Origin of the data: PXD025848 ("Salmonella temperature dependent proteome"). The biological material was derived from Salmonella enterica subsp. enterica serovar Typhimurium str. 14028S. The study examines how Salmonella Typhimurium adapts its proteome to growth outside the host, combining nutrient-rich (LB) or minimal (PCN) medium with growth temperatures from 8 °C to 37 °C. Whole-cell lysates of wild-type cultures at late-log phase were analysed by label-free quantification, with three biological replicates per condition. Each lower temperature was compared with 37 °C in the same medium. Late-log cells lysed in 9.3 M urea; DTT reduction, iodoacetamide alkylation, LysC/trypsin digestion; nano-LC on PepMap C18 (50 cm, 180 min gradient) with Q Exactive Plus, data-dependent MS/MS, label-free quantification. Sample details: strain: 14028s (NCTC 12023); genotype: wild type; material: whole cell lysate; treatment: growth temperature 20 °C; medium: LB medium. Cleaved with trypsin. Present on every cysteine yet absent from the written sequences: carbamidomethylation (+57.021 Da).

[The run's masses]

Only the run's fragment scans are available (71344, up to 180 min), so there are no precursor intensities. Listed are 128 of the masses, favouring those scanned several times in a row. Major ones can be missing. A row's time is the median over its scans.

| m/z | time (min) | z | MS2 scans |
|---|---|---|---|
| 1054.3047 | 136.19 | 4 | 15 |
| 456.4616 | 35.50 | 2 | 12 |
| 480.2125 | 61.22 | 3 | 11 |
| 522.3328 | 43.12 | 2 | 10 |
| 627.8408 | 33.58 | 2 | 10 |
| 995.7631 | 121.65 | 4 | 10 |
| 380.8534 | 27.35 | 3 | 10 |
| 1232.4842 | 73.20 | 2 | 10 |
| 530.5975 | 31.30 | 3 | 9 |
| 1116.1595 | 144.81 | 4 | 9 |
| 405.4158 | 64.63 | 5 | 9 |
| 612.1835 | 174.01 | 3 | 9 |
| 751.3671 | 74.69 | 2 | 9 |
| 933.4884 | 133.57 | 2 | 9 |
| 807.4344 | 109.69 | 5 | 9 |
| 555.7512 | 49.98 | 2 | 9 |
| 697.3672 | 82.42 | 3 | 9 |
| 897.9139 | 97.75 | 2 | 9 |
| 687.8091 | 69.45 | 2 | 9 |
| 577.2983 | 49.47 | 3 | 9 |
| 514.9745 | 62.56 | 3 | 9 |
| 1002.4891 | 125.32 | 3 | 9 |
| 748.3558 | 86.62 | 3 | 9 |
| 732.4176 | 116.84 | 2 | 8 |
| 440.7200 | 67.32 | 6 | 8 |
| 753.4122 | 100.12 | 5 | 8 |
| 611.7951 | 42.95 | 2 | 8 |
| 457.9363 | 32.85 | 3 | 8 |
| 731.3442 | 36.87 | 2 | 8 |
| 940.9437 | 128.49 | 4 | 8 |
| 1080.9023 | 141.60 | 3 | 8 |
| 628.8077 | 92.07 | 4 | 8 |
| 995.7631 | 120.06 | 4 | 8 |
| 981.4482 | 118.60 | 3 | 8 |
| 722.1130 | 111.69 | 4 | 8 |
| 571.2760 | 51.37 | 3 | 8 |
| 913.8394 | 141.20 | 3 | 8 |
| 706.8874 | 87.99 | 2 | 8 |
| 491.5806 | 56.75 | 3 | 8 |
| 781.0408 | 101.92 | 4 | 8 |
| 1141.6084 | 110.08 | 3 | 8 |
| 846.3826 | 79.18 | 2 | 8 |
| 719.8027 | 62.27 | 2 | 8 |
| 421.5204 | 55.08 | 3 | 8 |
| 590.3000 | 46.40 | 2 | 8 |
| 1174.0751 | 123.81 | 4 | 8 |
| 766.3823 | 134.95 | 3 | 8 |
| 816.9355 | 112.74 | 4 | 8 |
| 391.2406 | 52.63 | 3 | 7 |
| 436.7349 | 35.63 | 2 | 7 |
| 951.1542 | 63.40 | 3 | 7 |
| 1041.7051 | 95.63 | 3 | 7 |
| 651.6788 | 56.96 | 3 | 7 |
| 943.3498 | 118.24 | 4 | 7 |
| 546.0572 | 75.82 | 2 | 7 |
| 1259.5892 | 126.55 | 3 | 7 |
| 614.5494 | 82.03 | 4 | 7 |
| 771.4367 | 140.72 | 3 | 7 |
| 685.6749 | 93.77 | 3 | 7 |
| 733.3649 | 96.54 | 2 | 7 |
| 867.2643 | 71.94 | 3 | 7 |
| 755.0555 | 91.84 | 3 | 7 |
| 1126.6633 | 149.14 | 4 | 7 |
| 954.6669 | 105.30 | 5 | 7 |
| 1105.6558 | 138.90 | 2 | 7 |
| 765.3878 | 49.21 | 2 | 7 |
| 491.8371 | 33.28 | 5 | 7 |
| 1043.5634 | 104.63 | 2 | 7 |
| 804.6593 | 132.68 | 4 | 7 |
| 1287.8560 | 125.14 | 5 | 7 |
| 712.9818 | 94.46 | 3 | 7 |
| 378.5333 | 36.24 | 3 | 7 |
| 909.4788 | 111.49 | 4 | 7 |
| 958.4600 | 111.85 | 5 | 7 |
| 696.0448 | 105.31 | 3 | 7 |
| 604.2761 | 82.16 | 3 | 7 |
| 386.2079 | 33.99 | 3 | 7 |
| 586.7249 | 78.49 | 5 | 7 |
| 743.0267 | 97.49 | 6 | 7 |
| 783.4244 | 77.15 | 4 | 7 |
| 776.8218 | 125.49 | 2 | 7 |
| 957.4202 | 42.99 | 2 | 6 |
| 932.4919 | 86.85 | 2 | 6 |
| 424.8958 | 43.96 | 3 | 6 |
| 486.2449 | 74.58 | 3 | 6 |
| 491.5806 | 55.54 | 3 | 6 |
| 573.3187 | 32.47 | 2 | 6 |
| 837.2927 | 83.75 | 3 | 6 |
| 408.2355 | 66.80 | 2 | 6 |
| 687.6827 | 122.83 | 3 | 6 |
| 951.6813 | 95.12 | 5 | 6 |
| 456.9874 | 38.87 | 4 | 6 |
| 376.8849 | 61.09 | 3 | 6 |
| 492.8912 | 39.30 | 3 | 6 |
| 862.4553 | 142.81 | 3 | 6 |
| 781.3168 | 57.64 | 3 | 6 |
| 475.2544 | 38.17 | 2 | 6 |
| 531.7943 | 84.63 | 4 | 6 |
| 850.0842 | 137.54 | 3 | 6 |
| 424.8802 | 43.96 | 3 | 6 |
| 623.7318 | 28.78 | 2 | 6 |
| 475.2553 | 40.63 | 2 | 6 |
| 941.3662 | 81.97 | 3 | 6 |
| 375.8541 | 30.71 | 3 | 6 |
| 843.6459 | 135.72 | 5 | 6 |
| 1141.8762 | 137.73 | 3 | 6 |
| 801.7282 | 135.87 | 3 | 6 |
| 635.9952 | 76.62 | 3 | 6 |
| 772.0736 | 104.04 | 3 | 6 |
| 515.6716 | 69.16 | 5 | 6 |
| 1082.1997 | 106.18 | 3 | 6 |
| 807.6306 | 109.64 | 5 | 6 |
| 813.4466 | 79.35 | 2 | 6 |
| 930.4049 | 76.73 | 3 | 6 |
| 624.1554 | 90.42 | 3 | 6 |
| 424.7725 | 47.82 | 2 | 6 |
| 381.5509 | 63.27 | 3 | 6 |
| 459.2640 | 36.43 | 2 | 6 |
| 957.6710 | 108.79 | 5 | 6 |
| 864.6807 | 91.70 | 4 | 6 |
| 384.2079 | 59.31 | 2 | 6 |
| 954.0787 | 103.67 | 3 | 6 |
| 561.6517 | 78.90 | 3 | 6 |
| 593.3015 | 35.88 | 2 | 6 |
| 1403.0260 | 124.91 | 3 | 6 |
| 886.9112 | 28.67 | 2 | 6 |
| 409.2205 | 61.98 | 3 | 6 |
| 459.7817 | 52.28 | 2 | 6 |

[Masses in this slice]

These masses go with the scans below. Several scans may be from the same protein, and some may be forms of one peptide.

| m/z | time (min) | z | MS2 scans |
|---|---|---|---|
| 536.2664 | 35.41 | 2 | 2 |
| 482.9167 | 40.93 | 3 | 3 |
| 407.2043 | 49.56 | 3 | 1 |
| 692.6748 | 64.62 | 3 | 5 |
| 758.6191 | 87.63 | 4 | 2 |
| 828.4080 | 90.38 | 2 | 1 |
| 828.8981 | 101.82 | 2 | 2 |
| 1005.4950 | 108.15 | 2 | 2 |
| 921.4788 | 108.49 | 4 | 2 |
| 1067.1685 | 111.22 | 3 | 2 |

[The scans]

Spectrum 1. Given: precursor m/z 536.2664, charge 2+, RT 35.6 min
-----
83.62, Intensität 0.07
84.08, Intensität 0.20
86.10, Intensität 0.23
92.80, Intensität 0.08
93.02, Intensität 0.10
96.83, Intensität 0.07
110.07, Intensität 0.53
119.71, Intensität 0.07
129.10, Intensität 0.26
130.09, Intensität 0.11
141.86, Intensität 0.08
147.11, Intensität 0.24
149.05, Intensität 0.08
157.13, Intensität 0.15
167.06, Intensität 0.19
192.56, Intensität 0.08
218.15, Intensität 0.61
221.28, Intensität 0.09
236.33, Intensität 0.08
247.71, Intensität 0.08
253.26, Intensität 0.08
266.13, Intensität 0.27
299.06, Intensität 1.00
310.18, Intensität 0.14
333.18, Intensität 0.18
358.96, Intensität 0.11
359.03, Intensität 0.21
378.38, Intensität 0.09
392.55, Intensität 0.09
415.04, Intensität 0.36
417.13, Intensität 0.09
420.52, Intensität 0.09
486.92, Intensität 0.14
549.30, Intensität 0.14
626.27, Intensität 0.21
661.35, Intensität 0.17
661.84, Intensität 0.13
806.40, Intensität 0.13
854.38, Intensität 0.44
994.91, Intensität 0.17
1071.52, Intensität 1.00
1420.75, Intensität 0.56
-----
Proposed peptide: HQCSLIDAK
Assignment confidence: 99%
Protein: Glucose-1-phosphatase (agp, O33921)
Ion assignments: 147.11 = y1 | 218.15 = y2 | 333.18 = y3 | 806.40 = y7 | 266.13 = b2 | 626.27 = b5 | 854.38 = b7 | 129.10 = y1-H2O | 130.09 = y1-NH3 | 1071.52 = precursor | 84.08 = K-NH3 immonium | 86.10 = L/I immonium | 110.07 = H immonium

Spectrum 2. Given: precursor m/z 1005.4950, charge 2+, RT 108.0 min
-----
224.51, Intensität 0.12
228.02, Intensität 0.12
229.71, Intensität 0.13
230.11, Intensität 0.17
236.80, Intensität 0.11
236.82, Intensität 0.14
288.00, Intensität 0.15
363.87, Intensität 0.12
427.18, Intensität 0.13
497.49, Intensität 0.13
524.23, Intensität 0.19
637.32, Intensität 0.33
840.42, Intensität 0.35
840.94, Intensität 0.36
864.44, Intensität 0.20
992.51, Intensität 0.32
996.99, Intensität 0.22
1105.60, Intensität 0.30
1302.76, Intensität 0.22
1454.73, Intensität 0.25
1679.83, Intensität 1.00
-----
Proposed peptide: QTTPEGYQLQQVLMMSR
Assignment confidence: 90%
Protein: Glucose-1-phosphatase (agp, O33921)
Ion assignments: 524.23 = y4 | 637.32 = y5 | 864.44 = y7 | 992.51 = y8 | 1105.60 = y9 | 1679.83 = y14 | 840.42 = y14^2 | 230.11 = b2 | 996.99 = precursor-NH3^2

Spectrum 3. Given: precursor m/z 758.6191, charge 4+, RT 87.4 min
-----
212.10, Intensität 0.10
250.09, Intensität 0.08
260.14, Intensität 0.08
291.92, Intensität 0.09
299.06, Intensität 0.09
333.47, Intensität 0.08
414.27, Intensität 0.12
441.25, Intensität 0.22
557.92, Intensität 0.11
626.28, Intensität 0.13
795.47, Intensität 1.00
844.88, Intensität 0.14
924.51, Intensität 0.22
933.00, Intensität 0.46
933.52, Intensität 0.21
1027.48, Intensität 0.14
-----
Proposed peptide: HQCSLIDAKDTFSANYQQEPGVQGPLK
Assignment confidence: 60%
Protein: Glucose-1-phosphatase (agp, O33921), if the peptide is right
Ion assignments: 414.27 = y4 | 795.47 = y8 | 924.51 = y9 | 626.28 = b5 | 844.88 = b15^2

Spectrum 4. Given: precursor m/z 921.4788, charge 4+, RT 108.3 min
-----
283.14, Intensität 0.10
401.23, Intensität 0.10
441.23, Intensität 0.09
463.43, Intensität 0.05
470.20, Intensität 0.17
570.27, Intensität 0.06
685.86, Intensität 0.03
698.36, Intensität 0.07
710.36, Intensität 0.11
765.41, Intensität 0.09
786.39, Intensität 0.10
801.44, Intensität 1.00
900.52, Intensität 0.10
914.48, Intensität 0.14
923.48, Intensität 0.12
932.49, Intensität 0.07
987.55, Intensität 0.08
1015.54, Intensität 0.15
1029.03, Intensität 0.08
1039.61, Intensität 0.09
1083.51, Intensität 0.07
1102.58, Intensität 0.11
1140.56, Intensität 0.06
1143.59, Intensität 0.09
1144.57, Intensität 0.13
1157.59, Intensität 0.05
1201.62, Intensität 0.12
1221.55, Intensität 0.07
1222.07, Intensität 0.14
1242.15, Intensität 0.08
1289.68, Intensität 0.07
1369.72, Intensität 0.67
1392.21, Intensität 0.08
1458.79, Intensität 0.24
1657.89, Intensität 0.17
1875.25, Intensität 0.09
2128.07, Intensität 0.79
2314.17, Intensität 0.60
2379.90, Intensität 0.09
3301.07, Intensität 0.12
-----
Proposed peptide: HNLRAPLANN[Deamidated]GSVLAQSTPNAWPAWDVPGGQLTTK
Assignment confidence: 80%
Protein: Glucose-1-phosphatase (agp, O33921), if the peptide is right
Ion assignments: 801.44 = y8 | 401.23 = y8^2 | 900.52 = y9 | 1015.54 = y10 | 1201.62 = y11 | 1369.72 = y13 | 987.55 = b9 | 1102.58 = b10 | 1458.79 = b14 | 765.41 = b15^2 | 1657.89 = b16 | 923.48 = b18^2 | 1029.03 = b20^2 | 2128.07 = b21 | 2314.17 = b22 | 1157.59 = b22^2 | 1392.21 = b26^2 | 914.48 = b18-H2O^2 | 283.14 = internal-PNA | 470.20 = internal-PAWD

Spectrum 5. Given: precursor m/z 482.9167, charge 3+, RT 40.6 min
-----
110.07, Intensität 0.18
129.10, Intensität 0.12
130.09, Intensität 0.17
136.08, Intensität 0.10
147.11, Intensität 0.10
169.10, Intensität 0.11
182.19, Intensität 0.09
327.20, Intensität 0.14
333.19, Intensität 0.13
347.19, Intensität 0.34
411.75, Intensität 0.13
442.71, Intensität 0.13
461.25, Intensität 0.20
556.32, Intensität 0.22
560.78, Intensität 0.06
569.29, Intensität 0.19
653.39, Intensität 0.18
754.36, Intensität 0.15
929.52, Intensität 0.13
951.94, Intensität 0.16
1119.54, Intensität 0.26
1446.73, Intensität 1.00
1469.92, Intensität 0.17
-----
Proposed peptide: ARSQLHLDESYK
Assignment confidence: 90%
Protein: Glucose-1-phosphatase (agp, O33921)
Ion assignments: 147.11 = y1 | 754.36 = y6 | 556.32 = b5 | 347.19 = b6^2 | 461.25 = b8^2 | 569.29 = b10^2 | 129.10 = y1-H2O | 130.09 = y1-NH3 | 1119.54 = b10-H2O | 560.78 = b10-NH3^2 | 1446.73 = precursor | 110.07 = H immonium | 136.08 = Y immonium

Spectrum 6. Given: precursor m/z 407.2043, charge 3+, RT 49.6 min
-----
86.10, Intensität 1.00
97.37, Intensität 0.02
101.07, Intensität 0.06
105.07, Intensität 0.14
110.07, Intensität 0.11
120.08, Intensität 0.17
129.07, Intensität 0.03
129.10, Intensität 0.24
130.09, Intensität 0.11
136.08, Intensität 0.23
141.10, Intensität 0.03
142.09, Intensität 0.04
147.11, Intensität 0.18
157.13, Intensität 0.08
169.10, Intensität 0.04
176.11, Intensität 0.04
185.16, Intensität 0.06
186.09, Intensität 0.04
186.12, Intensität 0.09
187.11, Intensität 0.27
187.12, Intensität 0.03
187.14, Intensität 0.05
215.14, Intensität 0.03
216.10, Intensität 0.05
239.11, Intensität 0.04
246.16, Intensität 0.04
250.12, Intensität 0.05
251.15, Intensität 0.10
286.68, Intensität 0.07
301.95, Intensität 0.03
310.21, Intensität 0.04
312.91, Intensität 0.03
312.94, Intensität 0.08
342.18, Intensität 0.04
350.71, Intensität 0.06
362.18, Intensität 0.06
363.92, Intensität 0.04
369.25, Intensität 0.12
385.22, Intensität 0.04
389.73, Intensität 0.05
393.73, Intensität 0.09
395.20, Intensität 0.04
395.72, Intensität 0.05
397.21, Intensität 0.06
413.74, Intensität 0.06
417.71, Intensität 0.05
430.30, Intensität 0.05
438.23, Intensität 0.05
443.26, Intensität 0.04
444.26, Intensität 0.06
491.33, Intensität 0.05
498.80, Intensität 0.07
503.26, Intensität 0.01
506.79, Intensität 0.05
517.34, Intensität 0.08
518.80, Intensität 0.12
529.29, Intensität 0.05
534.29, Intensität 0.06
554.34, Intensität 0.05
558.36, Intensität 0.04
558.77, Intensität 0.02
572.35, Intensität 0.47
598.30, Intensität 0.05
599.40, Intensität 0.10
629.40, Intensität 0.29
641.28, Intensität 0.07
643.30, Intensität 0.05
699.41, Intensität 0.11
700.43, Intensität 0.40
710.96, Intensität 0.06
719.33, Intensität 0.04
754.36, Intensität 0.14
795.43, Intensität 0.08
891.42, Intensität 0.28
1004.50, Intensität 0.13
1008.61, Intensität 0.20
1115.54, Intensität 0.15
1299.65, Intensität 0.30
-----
Proposed peptide: SQLHLDESYK
Assignment confidence: 99%
Protein: Glucose-1-phosphatase (agp, O33921)
Ion assignments: 147.11 = y1 | 397.21 = y3 | 641.28 = y5 | 754.36 = y6 | 891.42 = y7 | 1004.50 = y8 | 216.10 = b2 | 129.10 = y1-H2O | 130.09 = y1-NH3 | 1115.54 = y9-NH3 | 86.10 = L/I immonium | 101.07 = Q immonium | 110.07 = H immonium | 136.08 = Y immonium

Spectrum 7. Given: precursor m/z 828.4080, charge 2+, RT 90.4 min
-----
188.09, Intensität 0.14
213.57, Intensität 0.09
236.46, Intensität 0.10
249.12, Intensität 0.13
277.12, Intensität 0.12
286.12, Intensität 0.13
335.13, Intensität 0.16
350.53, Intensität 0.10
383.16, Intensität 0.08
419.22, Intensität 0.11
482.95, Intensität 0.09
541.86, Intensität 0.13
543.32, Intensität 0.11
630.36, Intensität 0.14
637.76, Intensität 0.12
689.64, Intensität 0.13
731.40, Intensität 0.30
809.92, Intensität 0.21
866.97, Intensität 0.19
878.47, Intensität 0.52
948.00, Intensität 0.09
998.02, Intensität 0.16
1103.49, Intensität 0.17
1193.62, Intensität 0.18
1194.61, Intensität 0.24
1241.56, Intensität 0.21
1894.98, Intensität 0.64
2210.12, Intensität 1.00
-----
Proposed peptide: NGYQDSLFTSPTVAR
Assignment confidence: 90%
Protein: Glucose-1-phosphatase (agp, O33921)
Ion assignments: 543.32 = y5 | 630.36 = y6 | 731.40 = y7 | 878.47 = y8 | 1193.62 = y11 | 335.13 = b3

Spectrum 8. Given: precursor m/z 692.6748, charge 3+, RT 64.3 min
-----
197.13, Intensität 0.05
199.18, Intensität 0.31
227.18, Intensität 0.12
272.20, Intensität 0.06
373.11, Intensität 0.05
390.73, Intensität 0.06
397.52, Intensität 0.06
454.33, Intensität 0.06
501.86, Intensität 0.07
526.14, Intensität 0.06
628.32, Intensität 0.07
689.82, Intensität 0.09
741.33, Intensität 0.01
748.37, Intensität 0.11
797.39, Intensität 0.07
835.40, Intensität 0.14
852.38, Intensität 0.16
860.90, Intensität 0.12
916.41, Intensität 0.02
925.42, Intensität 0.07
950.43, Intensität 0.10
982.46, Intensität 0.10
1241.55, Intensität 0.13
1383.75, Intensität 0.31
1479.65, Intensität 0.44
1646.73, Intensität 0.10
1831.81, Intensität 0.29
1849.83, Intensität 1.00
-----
Proposed peptide: LLEQITHYQDSPSCKEK
Assignment confidence: 90%
Protein: Glucose-1-phosphatase (agp, O33921)
Ion assignments: 748.37 = y6 | 835.40 = y7 | 950.43 = y8 | 1241.55 = y10 | 1479.65 = y12 | 860.90 = y14^2 | 1849.83 = y15 | 925.42 = y15^2 | 227.18 = b2 | 852.38 = y14-NH3^2 | 1831.81 = y15-H2O | 916.41 = y15-H2O^2 | 199.18 = a2

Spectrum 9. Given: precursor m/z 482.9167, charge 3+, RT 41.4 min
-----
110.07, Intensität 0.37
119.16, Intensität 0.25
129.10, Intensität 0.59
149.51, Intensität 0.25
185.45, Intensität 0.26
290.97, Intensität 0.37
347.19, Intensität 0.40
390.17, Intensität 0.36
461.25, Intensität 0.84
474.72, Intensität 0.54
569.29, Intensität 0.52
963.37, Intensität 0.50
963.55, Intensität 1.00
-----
Same precursor as scan 5. The peaks in common include that scan's b6^2, b8^2 and b10^2.
Proposed peptide: ARSQLHLDESYK
Assignment confidence: 90%
Protein: Glucose-1-phosphatase (agp, O33921)
Ion assignments: 347.19 = b6^2 | 461.25 = b8^2 | 569.29 = b10^2 | 129.10 = y1-H2O | 110.07 = H immonium

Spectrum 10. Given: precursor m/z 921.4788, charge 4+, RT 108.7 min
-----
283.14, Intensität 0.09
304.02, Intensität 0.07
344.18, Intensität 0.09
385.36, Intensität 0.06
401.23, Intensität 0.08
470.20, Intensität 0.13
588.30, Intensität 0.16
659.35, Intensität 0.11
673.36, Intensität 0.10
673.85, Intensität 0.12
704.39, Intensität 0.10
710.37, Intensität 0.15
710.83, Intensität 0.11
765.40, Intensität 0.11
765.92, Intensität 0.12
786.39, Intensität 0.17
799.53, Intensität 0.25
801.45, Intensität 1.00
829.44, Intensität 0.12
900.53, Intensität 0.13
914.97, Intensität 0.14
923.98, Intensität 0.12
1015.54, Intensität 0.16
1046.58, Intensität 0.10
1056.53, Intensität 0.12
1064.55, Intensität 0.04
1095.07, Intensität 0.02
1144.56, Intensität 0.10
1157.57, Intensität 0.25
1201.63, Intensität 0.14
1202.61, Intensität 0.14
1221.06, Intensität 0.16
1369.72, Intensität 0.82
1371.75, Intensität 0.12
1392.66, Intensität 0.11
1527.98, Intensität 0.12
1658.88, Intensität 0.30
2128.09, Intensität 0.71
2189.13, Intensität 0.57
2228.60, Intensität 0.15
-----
Proposed peptide: HNLRAPLANN[Deamidated]GSVLAQSTPNAWPAWDVPGGQLTTK
Assignment confidence: 60%
Not ruled out: HN[Deamidated]LRAPLANNGSVLAQSTPNAWPAWDVPGGQLTTK, 15%; HNLRAPLAN[Deamidated]NGSVLAQSTPNAWPAWDVPGGQLTTK, 10%
The site of the modification is ambiguous.
Protein: Glucose-1-phosphatase (agp, O33921)
Ion assignments (best match): 704.39 = y7 | 801.45 = y8 | 401.23 = y8^2 | 900.53 = y9 | 1015.54 = y10 | 1201.63 = y11 | 1369.72 = y13 | 673.36 = b13^2 | 765.40 = b15^2 | 829.44 = b16^2 | 2128.09 = b21 | 1064.55 = b21^2 | 1157.57 = b22^2 | 344.18 = y7-NH3^2 | 914.97 = b18-NH3^2 | 283.14 = internal-PNA | 470.20 = internal-PAWD

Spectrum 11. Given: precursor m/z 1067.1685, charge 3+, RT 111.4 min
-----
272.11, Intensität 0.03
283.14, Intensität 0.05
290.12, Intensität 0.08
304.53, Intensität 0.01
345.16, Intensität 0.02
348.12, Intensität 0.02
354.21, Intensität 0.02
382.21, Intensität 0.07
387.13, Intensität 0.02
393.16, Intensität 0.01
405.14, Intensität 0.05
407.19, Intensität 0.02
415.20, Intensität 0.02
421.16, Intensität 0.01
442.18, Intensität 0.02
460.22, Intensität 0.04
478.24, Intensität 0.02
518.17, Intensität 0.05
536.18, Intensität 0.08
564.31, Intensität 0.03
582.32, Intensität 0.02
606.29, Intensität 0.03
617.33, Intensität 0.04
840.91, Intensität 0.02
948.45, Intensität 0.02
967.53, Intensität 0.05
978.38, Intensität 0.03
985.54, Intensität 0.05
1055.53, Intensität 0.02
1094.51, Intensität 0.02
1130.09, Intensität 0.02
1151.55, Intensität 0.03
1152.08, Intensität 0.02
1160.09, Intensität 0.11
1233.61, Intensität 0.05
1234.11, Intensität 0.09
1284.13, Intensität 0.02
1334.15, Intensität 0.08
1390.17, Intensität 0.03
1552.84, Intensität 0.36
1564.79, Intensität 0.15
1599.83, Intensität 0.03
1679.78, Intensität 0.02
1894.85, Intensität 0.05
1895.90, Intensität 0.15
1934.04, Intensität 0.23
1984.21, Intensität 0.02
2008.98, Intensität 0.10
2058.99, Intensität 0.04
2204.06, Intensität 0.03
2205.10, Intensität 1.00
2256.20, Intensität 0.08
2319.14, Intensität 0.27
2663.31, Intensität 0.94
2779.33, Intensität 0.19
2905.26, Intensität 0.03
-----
Proposed peptide: MGTMDPTFNPVITDDSAAFRQQAVQAMEK
Assignment confidence: 90%
Protein: Glucose-1-phosphatase (agp, O33921)
Ion assignments: 407.19 = y3 | 478.24 = y4 | 606.29 = y5 | 1564.79 = y14 | 1895.90 = y17 | 948.45 = y17^2 | 2008.98 = y18 | 2205.10 = y20 | 2319.14 = y21 | 1233.61 = y22^2 | 1284.13 = y23^2 | 2779.33 = y25 | 1390.17 = y25^2 | 290.12 = b3 | 421.16 = b4 | 536.18 = b5 | 460.22 = y4-H2O | 1151.55 = y21-NH3^2 | 272.11 = b3-H2O | 518.17 = b5-H2O | 393.16 = a4 | 348.12 = internal-TMD | 405.14 = internal-GTMD | 1234.11 = y22^2+i

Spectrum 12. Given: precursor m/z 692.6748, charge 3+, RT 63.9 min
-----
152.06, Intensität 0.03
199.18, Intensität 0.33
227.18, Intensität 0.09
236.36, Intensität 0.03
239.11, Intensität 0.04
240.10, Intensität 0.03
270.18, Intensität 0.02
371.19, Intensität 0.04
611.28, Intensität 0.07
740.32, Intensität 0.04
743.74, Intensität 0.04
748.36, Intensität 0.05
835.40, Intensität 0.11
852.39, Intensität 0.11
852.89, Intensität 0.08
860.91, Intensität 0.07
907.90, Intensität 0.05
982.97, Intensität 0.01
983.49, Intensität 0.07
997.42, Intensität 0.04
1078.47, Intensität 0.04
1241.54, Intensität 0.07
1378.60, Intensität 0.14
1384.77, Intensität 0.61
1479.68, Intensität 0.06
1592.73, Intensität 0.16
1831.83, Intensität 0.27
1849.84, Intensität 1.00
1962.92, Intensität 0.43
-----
Same precursor as scan 8 and at about the same time. Shared peaks include scan 8's b2, y6, y7, y10, y14^2 and y15.
Proposed peptide: LLEQITHYQDSPSCKEK
Assignment confidence: 99%
Protein: Glucose-1-phosphatase (agp, O33921)
Ion assignments: 748.36 = y6 | 835.40 = y7 | 1078.47 = y9 | 1241.54 = y10 | 1378.60 = y11 | 740.32 = y12^2 | 1592.73 = y13 | 860.91 = y14^2 | 1849.84 = y15 | 1962.92 = y16 | 227.18 = b2 | 852.39 = y14-NH3^2 | 1831.83 = y15-H2O | 199.18 = a2 | 239.11 = internal-TH | 371.19 = internal-LEQ

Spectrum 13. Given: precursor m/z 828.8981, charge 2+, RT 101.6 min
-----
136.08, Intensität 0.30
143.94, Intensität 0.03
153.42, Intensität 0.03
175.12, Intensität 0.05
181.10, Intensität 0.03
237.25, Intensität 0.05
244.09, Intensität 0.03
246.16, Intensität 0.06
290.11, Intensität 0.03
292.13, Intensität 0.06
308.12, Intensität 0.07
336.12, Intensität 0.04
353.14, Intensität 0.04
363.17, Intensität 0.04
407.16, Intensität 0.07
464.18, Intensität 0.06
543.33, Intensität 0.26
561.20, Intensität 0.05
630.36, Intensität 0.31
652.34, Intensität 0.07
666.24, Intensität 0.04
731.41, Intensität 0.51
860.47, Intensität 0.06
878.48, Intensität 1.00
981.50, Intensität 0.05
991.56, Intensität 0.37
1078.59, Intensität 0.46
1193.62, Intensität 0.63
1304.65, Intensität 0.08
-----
Relative to scan 7, this peptide measures about 0.98 Da heavier. Recurring here: that scan's y5, y6, y7, y8 and y11. Shifted by that mass: scan 7's b3 to 336.12.
Proposed peptide: N[Deamidated]GYQDSLFTSPTVAR
Assignment confidence: 98%
Protein: Glucose-1-phosphatase (agp, O33921)
Ion assignments: 175.12 = y1 | 246.16 = y2 | 543.33 = y5 | 630.36 = y6 | 731.41 = y7 | 878.48 = y8 | 991.56 = y9 | 1078.59 = y10 | 1193.62 = y11 | 336.12 = b3 | 464.18 = b4 | 666.24 = b6 | 860.47 = y8-H2O | 1304.65 = y12-NH3 | 652.34 = y12-H2O^2 | 561.20 = b5-H2O | 308.12 = a3 | 244.09 = internal-QD | 292.13 = internal-YQ | 407.16 = internal-YQD | 136.08 = Y immonium

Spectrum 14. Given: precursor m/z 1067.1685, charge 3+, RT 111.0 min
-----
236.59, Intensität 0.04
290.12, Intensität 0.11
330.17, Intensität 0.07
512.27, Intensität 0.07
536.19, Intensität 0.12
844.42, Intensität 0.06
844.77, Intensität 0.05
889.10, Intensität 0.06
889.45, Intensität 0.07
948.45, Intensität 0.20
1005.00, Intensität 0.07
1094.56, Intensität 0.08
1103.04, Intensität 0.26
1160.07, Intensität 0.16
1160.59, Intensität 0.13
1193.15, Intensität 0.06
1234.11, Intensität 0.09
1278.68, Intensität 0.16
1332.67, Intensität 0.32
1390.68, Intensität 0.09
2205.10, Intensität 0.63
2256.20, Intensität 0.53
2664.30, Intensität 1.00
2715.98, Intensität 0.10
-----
The same precursor as scan 11 and at about the same time. The peaks in common include scan 11's b3, b5, y17^2 and y20.
Proposed peptide: MGTMDPTFNPVITDDSAAFRQQAVQAMEK
Assignment confidence: 60%
Protein: Glucose-1-phosphatase (agp, O33921), if the peptide is right
Ion assignments: 948.45 = y17^2 | 1005.00 = y18^2 | 2205.10 = y20 | 1103.04 = y20^2 | 1160.07 = y21^2 | 2664.30 = y24 | 1332.67 = y24^2 | 290.12 = b3 | 536.19 = b5 | 1094.56 = y20-NH3^2 | 330.17 = internal-ITD

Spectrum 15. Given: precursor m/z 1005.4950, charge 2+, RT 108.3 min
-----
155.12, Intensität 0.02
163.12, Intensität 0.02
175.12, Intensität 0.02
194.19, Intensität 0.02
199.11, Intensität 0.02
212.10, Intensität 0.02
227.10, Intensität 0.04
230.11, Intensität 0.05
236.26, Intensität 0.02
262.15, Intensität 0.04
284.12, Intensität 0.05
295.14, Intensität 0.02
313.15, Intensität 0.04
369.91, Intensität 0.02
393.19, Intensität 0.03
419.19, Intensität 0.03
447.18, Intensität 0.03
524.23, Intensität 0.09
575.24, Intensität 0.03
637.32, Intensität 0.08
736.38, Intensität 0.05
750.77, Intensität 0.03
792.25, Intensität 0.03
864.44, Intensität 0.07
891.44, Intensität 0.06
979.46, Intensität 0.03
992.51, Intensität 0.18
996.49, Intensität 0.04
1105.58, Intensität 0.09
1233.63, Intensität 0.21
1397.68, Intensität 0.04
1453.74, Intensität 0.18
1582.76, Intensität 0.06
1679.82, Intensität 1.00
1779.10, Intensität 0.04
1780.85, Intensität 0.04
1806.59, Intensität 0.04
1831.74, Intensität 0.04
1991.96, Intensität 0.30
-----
Same precursor as scan 2 and at about the same time. Recurring here: that scan's b2, y4, y5, y7, y8, y9 and y14.
Proposed peptide: QTTPEGYQLQQVLMMSR
Assignment confidence: 99%
Protein: Glucose-1-phosphatase (agp, O33921)
Ion assignments: 175.12 = y1 | 262.15 = y2 | 393.19 = y3 | 524.23 = y4 | 637.32 = y5 | 736.38 = y6 | 864.44 = y7 | 992.51 = y8 | 1105.58 = y9 | 1233.63 = y10 | 1453.74 = y12 | 1582.76 = y13 | 1679.82 = y14 | 1780.85 = y15 | 230.11 = b2 | 212.10 = b2-H2O | 313.15 = b3-H2O | 996.49 = precursor-H2O^2 | 199.11 = internal-TP | 227.10 = internal-PE | 284.12 = internal-PEG | 575.24 = internal-PEGYQ

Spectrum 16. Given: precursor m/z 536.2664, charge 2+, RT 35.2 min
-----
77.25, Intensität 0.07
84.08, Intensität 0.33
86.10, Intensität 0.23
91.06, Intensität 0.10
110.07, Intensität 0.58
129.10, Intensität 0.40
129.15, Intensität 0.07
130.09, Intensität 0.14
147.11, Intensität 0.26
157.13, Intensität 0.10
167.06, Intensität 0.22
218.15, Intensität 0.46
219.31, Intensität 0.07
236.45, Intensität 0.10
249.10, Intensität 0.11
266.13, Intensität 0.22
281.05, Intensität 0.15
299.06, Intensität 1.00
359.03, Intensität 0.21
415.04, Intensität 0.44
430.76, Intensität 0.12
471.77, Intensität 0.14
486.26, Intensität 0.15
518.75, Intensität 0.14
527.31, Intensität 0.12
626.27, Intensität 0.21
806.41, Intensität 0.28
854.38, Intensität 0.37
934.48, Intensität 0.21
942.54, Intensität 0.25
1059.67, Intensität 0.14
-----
The same precursor as scan 1 and at about the same time. Recurring here: scan 1's b2, b5, b7, y1, y2 and y7.
Proposed peptide: HQCSLIDAK
Assignment confidence: 99%
Protein: Glucose-1-phosphatase (agp, O33921)
Ion assignments: 147.11 = y1 | 218.15 = y2 | 806.41 = y7 | 934.48 = y8 | 266.13 = b2 | 626.27 = b5 | 854.38 = b7 | 129.10 = y1-H2O | 130.09 = y1-NH3 | 249.10 = b2-NH3 | 84.08 = K-NH3 immonium | 86.10 = L/I immonium | 110.07 = H immonium

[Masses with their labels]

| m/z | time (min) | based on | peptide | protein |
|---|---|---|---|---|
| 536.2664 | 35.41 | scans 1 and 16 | HQCSLIDAK | agp |
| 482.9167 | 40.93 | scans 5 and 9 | ARSQLHLDESYK | agp |
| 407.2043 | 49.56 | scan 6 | SQLHLDESYK | agp |
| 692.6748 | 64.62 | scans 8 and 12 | LLEQITHYQDSPSCKEK | agp |
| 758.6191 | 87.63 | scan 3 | HQCSLIDAKDTFSANYQQEPGVQGPLK (uncertain) | agp, if the peptide is right |
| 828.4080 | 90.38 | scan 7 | NGYQDSLFTSPTVAR | agp |
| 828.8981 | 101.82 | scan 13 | N[Deamidated]GYQDSLFTSPTVAR | agp |
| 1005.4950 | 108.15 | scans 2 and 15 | QTTPEGYQLQQVLMMSR | agp |
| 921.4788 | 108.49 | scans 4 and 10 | HNLRAPLANN[Deamidated]GSVLAQSTPNAWPAWDVPGGQLTTK (uncertain) | agp, if the peptide is right |
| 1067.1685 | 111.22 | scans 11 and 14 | MGTMDPTFNPVITDDSAAFRQQAVQAMEK | agp |

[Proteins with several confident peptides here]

- Scans 1, 2, 5, 6, 7, 8, 9, 10, 11, 12, 13, 15 and 16: 8 peptides of Glucose-1-phosphatase (agp, O33921). These scans cover residues 23-74, 142-208 and 267-281 of its 413 residues. Scans 3, 4 and 14 may belong here too.